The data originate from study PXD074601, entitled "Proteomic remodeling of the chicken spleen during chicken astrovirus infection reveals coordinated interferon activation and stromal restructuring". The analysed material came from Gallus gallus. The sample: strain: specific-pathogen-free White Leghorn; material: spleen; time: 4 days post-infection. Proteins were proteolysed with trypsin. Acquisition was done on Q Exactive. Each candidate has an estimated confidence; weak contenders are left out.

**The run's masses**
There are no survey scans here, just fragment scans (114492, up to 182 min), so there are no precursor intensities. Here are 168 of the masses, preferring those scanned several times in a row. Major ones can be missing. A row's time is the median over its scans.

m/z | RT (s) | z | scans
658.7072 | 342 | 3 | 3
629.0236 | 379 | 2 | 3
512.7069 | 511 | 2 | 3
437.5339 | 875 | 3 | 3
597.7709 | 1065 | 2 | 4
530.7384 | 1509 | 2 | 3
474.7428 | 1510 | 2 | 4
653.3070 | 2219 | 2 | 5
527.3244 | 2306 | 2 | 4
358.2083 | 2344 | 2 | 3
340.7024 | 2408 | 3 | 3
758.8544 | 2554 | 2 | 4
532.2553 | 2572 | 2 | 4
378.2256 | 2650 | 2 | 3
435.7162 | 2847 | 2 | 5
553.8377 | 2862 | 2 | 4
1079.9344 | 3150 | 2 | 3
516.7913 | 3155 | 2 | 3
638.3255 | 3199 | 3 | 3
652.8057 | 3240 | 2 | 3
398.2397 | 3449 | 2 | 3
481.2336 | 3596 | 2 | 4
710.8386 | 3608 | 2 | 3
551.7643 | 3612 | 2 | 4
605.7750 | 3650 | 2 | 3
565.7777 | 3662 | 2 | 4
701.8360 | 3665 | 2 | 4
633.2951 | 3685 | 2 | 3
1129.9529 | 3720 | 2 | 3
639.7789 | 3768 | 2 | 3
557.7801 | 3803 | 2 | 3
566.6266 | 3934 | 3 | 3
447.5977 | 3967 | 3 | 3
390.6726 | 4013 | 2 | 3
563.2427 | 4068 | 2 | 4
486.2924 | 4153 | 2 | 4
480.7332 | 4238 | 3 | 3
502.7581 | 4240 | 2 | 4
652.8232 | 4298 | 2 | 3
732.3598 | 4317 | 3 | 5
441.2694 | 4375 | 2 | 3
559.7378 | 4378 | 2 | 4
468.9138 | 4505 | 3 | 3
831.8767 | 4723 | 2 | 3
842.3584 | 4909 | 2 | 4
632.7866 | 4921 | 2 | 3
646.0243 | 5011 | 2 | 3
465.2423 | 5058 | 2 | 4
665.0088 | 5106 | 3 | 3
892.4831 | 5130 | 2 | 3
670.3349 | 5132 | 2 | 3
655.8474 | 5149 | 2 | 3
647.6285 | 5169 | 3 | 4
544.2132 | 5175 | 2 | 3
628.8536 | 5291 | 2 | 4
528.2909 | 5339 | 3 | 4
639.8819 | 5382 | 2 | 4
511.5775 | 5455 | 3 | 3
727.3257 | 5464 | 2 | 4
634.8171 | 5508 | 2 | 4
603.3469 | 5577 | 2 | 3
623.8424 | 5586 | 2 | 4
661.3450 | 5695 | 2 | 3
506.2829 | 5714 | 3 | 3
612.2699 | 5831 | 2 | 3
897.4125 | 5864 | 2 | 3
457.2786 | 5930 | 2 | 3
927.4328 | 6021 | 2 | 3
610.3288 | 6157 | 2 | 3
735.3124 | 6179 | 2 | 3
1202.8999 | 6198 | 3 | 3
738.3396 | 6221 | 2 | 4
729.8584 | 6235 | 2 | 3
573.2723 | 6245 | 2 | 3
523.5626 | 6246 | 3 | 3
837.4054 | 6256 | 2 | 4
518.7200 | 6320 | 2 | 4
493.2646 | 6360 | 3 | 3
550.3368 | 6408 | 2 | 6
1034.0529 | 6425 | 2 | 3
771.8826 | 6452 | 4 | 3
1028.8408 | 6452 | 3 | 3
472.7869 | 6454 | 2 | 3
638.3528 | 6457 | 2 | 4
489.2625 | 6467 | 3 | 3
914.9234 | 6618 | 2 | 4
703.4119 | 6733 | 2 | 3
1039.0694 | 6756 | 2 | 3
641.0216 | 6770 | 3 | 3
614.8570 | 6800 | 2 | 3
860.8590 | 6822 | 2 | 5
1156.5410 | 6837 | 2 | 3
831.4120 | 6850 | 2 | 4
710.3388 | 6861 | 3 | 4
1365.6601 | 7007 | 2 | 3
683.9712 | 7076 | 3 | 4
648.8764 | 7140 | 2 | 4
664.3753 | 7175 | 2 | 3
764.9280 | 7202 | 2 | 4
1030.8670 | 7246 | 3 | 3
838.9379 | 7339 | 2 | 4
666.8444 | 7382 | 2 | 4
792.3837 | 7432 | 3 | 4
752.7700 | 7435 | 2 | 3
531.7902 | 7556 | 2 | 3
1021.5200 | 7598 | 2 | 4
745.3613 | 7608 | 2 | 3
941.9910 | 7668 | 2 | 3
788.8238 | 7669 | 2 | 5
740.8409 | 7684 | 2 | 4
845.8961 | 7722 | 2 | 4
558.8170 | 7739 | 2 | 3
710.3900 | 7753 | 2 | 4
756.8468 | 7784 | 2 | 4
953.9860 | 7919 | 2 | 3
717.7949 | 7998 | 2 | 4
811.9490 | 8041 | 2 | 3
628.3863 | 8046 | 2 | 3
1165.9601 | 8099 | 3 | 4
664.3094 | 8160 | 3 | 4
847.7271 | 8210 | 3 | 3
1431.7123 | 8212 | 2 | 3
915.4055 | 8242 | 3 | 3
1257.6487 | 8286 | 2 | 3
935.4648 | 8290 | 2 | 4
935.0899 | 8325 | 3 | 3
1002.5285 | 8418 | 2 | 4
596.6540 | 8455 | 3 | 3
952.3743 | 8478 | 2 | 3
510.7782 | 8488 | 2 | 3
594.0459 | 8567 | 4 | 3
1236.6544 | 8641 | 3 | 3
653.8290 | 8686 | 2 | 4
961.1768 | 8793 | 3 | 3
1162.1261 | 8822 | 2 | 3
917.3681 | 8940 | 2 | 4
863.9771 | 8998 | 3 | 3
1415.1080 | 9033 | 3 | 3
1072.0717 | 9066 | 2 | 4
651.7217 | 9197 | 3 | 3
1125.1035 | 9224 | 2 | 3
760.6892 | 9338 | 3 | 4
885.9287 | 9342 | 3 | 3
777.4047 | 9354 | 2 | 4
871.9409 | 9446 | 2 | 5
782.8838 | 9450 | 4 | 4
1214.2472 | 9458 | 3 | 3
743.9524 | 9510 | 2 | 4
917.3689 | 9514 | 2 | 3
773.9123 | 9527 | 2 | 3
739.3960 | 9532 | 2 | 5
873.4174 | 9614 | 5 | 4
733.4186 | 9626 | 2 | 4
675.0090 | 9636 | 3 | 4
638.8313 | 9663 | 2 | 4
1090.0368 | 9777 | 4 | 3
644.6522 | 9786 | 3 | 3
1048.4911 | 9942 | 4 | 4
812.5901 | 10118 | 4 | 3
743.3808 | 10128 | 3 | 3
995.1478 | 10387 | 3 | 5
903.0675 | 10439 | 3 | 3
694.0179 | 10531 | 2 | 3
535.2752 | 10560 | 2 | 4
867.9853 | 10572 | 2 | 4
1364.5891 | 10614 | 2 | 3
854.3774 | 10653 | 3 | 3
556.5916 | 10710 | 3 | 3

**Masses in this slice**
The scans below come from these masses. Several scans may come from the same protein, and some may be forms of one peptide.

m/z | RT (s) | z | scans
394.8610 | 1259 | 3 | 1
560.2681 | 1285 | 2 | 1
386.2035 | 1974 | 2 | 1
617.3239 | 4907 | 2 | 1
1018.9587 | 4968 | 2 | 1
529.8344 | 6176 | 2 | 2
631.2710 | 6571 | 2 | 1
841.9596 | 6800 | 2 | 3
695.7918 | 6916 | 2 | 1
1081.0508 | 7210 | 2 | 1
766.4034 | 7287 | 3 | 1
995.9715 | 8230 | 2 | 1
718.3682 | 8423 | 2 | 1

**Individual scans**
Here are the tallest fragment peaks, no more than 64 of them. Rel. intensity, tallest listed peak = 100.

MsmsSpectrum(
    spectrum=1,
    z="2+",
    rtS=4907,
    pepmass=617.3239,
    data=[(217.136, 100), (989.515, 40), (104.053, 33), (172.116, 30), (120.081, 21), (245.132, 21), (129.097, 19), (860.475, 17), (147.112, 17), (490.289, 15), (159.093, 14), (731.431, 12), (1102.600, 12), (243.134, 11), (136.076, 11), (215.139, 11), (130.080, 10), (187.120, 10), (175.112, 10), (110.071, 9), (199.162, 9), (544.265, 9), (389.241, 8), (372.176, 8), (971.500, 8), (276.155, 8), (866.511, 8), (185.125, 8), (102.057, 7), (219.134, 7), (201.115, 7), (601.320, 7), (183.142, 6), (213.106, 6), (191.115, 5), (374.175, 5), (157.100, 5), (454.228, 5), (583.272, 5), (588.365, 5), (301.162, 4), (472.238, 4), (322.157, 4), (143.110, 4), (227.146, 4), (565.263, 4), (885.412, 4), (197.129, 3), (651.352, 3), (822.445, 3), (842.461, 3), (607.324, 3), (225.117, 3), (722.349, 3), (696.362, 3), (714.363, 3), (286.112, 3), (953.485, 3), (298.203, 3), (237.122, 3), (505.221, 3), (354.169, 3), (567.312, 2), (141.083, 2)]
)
Fragment matches: 147.112 y1 +K, 276.155 y2 +E, 389.241 y3 +L, 490.289 y4 +T, 731.431 y6 +IQ, 860.475 y7 +E, 989.515 y8 +E, 1102.600 y9 +L, 245.132 b2 +ML, 374.175 b3 +E, 601.320 y5-NH3, 301.162 y5-NH3²⁺, 842.461 y7-H2O, 971.500 y8-H2O, 217.136 a2, 197.129 int TL-H2O, 215.139 int TL, 243.134 int LE, 354.169 int LEE-H2O, 372.176 int LEE, 472.238 int EIQT, 104.053 M immonium
Proposed peptide: MLEEIQTLEK
ID confidence: 99%

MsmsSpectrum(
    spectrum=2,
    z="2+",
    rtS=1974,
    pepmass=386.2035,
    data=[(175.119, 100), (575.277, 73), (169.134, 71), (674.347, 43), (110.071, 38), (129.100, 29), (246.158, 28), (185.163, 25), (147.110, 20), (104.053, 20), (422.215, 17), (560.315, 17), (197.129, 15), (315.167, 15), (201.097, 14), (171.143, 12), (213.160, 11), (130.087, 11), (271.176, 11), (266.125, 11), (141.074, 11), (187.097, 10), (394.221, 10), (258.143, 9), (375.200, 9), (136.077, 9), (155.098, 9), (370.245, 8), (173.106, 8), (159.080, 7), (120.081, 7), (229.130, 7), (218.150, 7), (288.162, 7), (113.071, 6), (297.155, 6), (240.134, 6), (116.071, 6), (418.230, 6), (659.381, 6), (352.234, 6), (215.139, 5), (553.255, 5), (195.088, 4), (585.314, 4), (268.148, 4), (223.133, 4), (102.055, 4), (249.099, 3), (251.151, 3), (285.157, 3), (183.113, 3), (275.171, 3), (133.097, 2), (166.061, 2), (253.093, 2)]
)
Fragment matches: -
Proposed peptide: no reliable match

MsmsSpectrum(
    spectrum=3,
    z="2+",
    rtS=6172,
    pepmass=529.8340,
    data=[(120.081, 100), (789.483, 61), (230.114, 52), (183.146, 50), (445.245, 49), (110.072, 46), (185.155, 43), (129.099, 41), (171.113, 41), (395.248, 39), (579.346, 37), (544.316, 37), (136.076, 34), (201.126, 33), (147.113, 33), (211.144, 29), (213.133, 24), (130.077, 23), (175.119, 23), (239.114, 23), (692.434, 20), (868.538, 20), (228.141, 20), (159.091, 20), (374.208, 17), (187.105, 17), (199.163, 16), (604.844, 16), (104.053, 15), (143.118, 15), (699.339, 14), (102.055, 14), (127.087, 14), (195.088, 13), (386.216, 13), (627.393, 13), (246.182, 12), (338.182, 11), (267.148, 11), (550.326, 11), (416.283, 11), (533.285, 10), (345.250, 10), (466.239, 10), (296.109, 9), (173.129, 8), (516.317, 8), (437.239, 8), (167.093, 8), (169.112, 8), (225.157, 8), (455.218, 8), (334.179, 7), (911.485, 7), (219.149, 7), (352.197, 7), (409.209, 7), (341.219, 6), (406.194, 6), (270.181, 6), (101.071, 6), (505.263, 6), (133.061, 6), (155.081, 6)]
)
Fragment matches: 147.113 y1 +K, 246.182 y2 +V, 345.250 y3 +V, 416.283 y4 +A, 579.346 y5 +Y, 692.434 y6 +L, 789.483 y7 +P, 395.248 y7²⁺, 171.113 b2 +LG, 270.181 b3 +V, 143.118 a2, 334.179 int YAV, 374.208 int PLY, 445.245 int PLYA, 544.316 int PLYAV, 136.076 Y immonium
Proposed peptide: LGVPLYAVVK
ID confidence: 99%

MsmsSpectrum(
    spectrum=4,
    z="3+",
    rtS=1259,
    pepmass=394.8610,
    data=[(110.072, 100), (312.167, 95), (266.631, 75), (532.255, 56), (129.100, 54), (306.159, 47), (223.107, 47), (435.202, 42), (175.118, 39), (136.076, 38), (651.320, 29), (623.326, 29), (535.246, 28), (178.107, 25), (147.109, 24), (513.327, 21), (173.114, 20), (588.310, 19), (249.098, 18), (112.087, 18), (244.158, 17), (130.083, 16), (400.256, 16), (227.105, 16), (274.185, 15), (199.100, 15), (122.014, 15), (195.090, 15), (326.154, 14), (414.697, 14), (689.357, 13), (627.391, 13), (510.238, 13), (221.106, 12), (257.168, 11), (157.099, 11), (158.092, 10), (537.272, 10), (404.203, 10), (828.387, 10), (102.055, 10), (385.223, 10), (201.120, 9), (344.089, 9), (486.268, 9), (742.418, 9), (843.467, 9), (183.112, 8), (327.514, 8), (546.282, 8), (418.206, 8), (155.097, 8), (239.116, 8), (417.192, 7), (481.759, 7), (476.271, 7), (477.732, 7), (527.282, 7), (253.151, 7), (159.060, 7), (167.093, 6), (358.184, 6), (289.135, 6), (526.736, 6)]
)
Fragment matches: 175.118 y1 +R, 306.159 y2 +M, 435.202 y3 +E, 532.255 y4 +P, 266.631 y4²⁺, 477.732 y7²⁺ +REH, 535.246 y8²⁺ +D, 385.223 b3 +IDR, 651.320 b5 +EH, 158.092 y1-NH3, 289.135 y2-NH3, 417.192 y3-H2O, 326.154 y5-H2O²⁺, 526.736 y8-NH3²⁺, 623.326 a5, 102.055 E immonium, 110.072 H immonium, 112.087 R-NH3 immonium
Proposed peptide: IDREHPEMR
ID confidence: 99%

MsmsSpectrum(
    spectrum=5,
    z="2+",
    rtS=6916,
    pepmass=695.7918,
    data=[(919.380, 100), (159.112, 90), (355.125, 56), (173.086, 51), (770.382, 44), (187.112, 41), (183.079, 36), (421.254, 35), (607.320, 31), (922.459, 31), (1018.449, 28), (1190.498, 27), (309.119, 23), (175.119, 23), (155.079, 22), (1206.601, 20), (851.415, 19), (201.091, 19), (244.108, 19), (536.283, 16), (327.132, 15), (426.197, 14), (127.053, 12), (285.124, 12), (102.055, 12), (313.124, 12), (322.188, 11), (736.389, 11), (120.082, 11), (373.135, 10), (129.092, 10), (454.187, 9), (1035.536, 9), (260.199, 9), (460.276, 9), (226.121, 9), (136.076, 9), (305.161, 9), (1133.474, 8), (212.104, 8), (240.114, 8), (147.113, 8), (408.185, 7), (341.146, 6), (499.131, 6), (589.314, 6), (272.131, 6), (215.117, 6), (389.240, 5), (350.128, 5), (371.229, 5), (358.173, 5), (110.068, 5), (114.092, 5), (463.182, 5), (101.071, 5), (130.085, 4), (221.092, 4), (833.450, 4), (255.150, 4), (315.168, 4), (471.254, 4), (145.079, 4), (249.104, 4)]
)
Fragment matches: 175.119 y1 +R, 322.188 y2 +F, 421.254 y3 +V, 536.283 y4 +D, 607.320 y5 +A, 770.382 y6 +Y, 919.380 y7 +C[+45.9877], 1018.449 y8 +V, 1133.474 y9 +D, 1190.498 y10 +G, 373.135 b4, 305.161 y2-NH3, 589.314 y5-H2O, 183.079 b2-H2O, 355.125 b4-H2O, 102.055 a1, 499.131 int C[+45.9877]YAD, 120.082 F immonium, 136.076 Y immonium
Proposed peptide: EAGDVC[+45.9877]YADVFR
ID confidence: 99%

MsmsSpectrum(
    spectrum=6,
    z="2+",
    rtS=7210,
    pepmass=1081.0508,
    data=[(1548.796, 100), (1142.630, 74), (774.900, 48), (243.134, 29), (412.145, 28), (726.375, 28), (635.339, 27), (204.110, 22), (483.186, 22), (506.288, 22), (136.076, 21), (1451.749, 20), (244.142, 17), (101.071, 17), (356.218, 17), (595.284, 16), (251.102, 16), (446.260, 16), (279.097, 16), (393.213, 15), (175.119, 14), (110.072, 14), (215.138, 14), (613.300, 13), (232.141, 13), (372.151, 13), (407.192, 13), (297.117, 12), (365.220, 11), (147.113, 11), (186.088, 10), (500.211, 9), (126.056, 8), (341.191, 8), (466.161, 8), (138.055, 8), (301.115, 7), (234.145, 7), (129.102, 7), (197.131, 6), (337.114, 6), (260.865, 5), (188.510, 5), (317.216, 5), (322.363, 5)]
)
Fragment matches: 147.113 y1 +K, 1142.630 y10, 1451.749 y13 +PPD, 726.375 y13²⁺, 1548.796 y14 +P, 774.900 y14²⁺, 186.088 b2 +QG, 500.211 b5 +QDA, 613.300 b6 +L, 129.102 y1-H2O, 297.117 b3-NH3, 412.145 b4-NH3, 483.186 b5-NH3, 595.284 b6-H2O, 101.071 a1, 301.115 int GQD, 372.151 int GQDA, 407.192 int PPPD
Proposed peptide: QGQDALPPPDPGEQIFNLPK
ID confidence: 90%

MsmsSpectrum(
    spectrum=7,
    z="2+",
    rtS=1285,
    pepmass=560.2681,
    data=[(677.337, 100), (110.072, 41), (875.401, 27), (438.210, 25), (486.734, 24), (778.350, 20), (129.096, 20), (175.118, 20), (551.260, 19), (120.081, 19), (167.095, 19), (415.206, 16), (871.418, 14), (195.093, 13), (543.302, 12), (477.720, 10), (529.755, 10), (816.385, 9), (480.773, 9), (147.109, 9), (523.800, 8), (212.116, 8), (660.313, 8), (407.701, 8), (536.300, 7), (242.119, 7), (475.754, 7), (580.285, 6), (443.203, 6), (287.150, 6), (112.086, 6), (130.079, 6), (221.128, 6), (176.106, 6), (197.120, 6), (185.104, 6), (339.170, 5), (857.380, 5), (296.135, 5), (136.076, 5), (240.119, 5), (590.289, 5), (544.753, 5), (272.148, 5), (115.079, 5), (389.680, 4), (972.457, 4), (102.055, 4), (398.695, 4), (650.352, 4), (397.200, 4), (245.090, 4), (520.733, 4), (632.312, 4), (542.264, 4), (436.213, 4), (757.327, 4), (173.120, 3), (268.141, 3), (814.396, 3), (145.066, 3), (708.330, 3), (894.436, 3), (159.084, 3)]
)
Fragment matches: 175.118 y1 +R, 580.285 y4 +YQN, 677.337 y5 +P, 339.170 y5²⁺, 814.396 y6 +H, 407.701 y6²⁺, 871.418 y7 +G, 436.213 y7²⁺, 972.457 y8 +T, 486.734 y8²⁺, 443.203 b4, 660.313 y5-NH3, 221.128 a2, 415.206 a4, 551.260 prec-H2O²⁺, 296.135 int TGH, 110.072 H immonium, 112.086 R-NH3 immonium, 120.081 F immonium, 136.076 Y immonium
Proposed peptide: FTGHPYQNR
ID confidence: 99%

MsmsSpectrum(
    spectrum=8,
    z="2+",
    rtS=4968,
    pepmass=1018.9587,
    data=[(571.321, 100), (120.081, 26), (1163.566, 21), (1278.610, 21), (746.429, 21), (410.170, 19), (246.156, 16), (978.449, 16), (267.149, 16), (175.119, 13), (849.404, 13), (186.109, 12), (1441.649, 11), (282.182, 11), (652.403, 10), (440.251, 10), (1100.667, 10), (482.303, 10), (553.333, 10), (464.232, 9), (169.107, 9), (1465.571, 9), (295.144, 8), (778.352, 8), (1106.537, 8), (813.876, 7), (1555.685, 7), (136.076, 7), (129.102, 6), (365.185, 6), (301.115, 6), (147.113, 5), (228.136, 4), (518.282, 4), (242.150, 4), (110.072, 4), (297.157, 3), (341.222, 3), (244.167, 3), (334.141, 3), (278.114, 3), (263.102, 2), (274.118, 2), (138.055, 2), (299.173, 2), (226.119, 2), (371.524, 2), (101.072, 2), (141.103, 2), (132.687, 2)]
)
Fragment matches: 175.119 y1 +R, 246.156 y2 +A, 571.321 y5 +PVE, 849.404 y7 +YD, 978.449 y8 +E, 1106.537 y9 +K, 1163.566 y10 +G, 1278.610 y11 +D, 1441.649 y12 +Y, 1555.685 y13 +N, 778.352 y13²⁺, 813.876 y14²⁺ +A, 295.144 b2 +FF, 410.170 b3 +D, 1465.571 b12, 267.149 a2, 263.102 int FD, 278.114 int NY, 301.115 int DAN, 334.141 int FDA, 120.081 F immonium, 136.076 Y immonium
Proposed peptide: FFDANYDGKEYDPVEAR selected as M+1
ID confidence: 99%

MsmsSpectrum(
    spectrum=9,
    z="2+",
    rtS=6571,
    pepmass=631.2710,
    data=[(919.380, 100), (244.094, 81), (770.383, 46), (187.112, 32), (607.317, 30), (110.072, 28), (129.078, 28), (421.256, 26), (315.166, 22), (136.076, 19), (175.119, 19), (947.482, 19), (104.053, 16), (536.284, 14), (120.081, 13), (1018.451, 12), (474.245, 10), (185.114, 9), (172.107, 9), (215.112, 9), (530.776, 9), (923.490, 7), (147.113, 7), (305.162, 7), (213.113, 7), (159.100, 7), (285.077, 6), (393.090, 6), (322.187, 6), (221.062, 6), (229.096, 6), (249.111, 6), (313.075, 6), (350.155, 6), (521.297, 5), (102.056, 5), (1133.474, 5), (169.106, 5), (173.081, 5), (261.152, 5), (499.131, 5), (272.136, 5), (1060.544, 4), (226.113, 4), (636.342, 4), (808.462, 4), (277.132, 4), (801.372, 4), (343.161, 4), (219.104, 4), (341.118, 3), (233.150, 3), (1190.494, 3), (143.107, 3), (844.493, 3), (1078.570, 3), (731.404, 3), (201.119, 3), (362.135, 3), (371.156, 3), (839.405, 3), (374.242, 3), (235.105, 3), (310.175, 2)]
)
Compared with scan 5, this peptide measures about 129.04 Da lighter. The peaks in common include that scan's y3, y4, y5, y6, y7, y8, y9 and y10. Moved by the same mass: scan 5's b4 to 244.094 (b3 here).
Fragment matches: 175.119 y1 +R, 322.187 y2 +F, 421.256 y3 +V, 536.284 y4 +D, 607.317 y5 +A, 770.383 y6 +Y, 919.380 y7 +C[+45.9877], 1018.451 y8 +V, 1133.474 y9 +D, 1190.494 y10 +G, 244.094 b3 +AGD, 343.161 b4 +V, 305.162 y2-NH3, 315.166 a4, 499.131 int C[+45.9877]YAD, 120.081 F immonium, 136.076 Y immonium
Proposed peptide: AGDVC[+45.9877]YADVFR
ID confidence: 99%

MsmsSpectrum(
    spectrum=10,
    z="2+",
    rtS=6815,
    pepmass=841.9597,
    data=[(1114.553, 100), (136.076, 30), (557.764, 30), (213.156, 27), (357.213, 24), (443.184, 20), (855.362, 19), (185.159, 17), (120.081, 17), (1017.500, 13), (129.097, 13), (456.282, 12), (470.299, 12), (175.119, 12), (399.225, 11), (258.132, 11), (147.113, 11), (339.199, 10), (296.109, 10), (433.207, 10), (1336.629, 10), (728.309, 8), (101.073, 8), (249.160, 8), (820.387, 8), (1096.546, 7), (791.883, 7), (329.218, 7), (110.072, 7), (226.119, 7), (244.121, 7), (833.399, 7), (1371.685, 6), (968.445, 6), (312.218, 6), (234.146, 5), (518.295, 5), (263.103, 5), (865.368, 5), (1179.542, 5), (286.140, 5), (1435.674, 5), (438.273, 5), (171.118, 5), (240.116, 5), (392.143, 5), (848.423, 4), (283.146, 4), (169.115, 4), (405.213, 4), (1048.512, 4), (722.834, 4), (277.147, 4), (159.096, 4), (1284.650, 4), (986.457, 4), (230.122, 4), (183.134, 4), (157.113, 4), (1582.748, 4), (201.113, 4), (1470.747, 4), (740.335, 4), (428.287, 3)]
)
Fragment matches: 147.113 y1 +K, 833.399 y7, 1017.500 y9 +PS, 1114.553 y10 +P, 1284.650 y12 +GL, 1371.685 y13 +S, 1470.747 y14 +V, 213.156 b2 +VI, 456.282 b5 +VSG, 357.213 y3-H2O, 1096.546 y10-H2O, 438.273 b5-H2O, 428.287 a5
Proposed peptide: VIVSGLPPSGSWQDLK
ID confidence: 99%

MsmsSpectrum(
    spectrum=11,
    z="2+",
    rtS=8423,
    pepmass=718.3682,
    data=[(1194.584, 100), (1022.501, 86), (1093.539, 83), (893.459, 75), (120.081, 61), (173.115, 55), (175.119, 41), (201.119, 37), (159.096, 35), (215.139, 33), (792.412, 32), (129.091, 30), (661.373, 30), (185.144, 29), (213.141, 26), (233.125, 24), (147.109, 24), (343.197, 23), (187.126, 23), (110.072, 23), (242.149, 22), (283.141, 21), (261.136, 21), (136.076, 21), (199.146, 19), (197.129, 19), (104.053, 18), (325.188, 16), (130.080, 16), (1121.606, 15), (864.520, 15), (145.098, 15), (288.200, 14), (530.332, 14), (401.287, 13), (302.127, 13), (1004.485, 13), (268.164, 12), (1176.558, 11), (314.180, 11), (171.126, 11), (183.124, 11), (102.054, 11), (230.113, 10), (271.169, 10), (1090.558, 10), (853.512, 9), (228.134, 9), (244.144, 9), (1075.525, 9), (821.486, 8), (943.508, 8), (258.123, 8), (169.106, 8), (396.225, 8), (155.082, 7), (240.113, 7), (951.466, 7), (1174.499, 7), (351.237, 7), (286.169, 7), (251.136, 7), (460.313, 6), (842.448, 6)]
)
Fragment matches: 175.119 y1 +R, 288.200 y2 +L, 401.287 y3 +I, 530.332 y4 +E, 661.373 y5 +M, 792.412 y6 +M, 893.459 y7 +T, 1022.501 y8 +E, 1093.539 y9 +A, 1194.584 y10 +T, 242.149 b3 +GAI, 343.197 b4 +T, 1004.485 y8-H2O, 1075.525 y9-H2O, 325.188 b4-H2O, 396.225 b5-H2O, 197.129 int IT-H2O, 215.139 int IT, 102.054 E immonium, 104.053 M immonium
Proposed peptide: GAITAETMMEILR
ID confidence: 99%

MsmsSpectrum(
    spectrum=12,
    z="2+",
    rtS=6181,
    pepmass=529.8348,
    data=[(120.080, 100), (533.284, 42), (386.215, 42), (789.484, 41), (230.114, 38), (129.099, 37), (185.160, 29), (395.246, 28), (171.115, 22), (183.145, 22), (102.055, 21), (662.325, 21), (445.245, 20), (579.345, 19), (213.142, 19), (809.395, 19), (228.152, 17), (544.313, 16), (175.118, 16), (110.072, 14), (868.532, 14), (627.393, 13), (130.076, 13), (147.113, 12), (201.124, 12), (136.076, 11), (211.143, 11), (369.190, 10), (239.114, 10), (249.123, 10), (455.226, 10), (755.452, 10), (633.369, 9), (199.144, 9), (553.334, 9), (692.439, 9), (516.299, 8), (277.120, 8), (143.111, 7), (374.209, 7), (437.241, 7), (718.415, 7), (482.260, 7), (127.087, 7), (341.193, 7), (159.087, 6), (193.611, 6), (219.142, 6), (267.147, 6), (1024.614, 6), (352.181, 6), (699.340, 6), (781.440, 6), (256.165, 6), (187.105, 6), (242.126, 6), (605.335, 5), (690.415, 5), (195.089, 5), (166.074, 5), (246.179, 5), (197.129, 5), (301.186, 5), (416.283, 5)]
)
Same precursor as scan 3 and at about the same time. Shared peaks include that scan's b2, y1, y2, y4, y5, y6, y7 and y7²⁺.
Fragment matches: 147.113 y1 +K, 246.179 y2 +V, 416.283 y4 +AV, 579.345 y5 +Y, 692.439 y6 +L, 789.484 y7 +P, 395.246 y7²⁺, 171.115 b2 +LG, 136.076 Y immonium
Proposed peptide: LGVPLYAVVK
ID confidence: 99%

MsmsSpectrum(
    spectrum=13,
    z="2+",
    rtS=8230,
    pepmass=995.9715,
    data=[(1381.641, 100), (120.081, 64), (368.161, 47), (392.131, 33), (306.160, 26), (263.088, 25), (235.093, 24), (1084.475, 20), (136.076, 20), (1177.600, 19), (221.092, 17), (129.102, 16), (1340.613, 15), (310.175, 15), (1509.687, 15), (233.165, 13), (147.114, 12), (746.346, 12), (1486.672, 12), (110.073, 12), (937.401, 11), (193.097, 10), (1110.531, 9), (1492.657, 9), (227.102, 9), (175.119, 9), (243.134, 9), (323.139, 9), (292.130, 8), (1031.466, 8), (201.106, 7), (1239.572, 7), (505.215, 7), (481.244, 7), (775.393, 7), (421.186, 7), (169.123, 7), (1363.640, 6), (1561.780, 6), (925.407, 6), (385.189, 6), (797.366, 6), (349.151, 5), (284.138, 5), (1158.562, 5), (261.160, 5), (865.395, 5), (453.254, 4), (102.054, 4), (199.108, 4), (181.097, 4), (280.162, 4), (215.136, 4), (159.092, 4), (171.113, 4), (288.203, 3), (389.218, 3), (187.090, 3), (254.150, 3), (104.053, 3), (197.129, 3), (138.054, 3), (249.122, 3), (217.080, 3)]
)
Fragment matches: 175.119 y1 +R, 306.160 y2 +M, 421.186 y3 +D, 937.401 y8, 1084.475 y9 +F, 1381.641 y12 +PTV, 1509.687 y13 +Q, 221.092 b2 +GY, 368.161 b3 +F, 481.244 b4 +I, 1363.640 y12-H2O, 746.346 y13-H2O²⁺, 193.097 a2, 171.113 int PT-CO, 181.097 int PT-H2O, 199.108 int PT, 217.080 int TD, 233.165 int FI-CO, 261.160 int FI, 349.151 int FSN, 389.218 int FIQ, 104.053 M immonium, 120.081 F immonium, 136.076 Y immonium
Proposed peptide: GYFIQPTVFSNVTDDMR selected as M+1
ID confidence: 99%

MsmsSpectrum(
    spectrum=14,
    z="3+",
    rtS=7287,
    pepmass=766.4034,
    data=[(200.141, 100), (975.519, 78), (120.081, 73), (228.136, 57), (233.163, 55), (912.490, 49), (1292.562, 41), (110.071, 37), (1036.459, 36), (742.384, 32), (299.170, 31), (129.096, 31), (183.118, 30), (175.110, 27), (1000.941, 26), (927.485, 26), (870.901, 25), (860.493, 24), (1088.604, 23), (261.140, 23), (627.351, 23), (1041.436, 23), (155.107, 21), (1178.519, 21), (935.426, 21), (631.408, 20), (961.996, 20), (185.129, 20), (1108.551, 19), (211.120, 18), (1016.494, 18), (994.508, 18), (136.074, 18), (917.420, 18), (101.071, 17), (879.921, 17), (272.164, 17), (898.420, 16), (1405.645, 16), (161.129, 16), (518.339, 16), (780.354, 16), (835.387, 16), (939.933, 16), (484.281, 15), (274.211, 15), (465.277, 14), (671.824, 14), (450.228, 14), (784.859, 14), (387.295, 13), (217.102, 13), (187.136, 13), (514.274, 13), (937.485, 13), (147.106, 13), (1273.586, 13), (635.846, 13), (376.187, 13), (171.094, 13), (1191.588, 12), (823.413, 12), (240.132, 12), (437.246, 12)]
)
Fragment matches: 484.281 y4, 927.485 y8, 917.420 b8, 1016.494 b9 +V, 975.519 y17-NH3²⁺, 101.071 Q immonium, 110.071 H immonium
Proposed peptide: SDKDLETQVIQLSEQVHSLK
ID confidence: 60%

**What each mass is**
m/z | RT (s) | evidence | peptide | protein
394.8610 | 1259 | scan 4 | IDREHPEMR | SCRN3
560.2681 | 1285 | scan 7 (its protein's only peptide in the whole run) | FTGHPYQNR | TLX1 (rests on one peptide)
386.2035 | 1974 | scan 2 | unknown | -
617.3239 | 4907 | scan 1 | MLEEIQTLEK | SCRN3
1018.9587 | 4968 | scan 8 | FFDANYDGKEYDPVEAR selected as M+1 | MAPRE2
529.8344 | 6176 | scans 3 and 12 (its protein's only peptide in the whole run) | LGVPLYAVVK | PRXL2A (rests on one peptide)
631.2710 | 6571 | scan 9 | AGDVC[+45.9877]YADVFR | SRSF1
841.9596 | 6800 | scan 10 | VIVSGLPPSGSWQDLK | SRSF1
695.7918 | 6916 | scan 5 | EAGDVC[+45.9877]YADVFR | SRSF1
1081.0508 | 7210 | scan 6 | QGQDALPPPDPGEQIFNLPK | MAPRE2
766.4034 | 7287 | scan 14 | SDKDLETQVIQLSEQVHSLK (uncertain) | MAPRE2, if the peptide is right
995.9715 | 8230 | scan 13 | GYFIQPTVFSNVTDDMR selected as M+1 | ALDH1A1
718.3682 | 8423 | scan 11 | GAITAETMMEILR | SCRN3

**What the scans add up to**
- Scans 1, 4 and 11: 3 peptides of Secernin 3 (SCRN3, A0A8V0ZRJ5). These scans cover residues 199-207, 255-267 and 375-384 of its 420 residues.
- Scans 5, 9 and 10: 3 peptides of Serine/arginine-rich splicing factor 1 (SRSF1, Q5ZML3). These scans cover residues 123-138 and 143-154 of its 257 residues.
- Scans 6 and 8: 2 peptides of Microtubule-associated protein RP/EB family member 2 (MAPRE2, Q5ZKK1). These scans cover residues 157-193 of its 338 residues. Scan 14 may belong here too.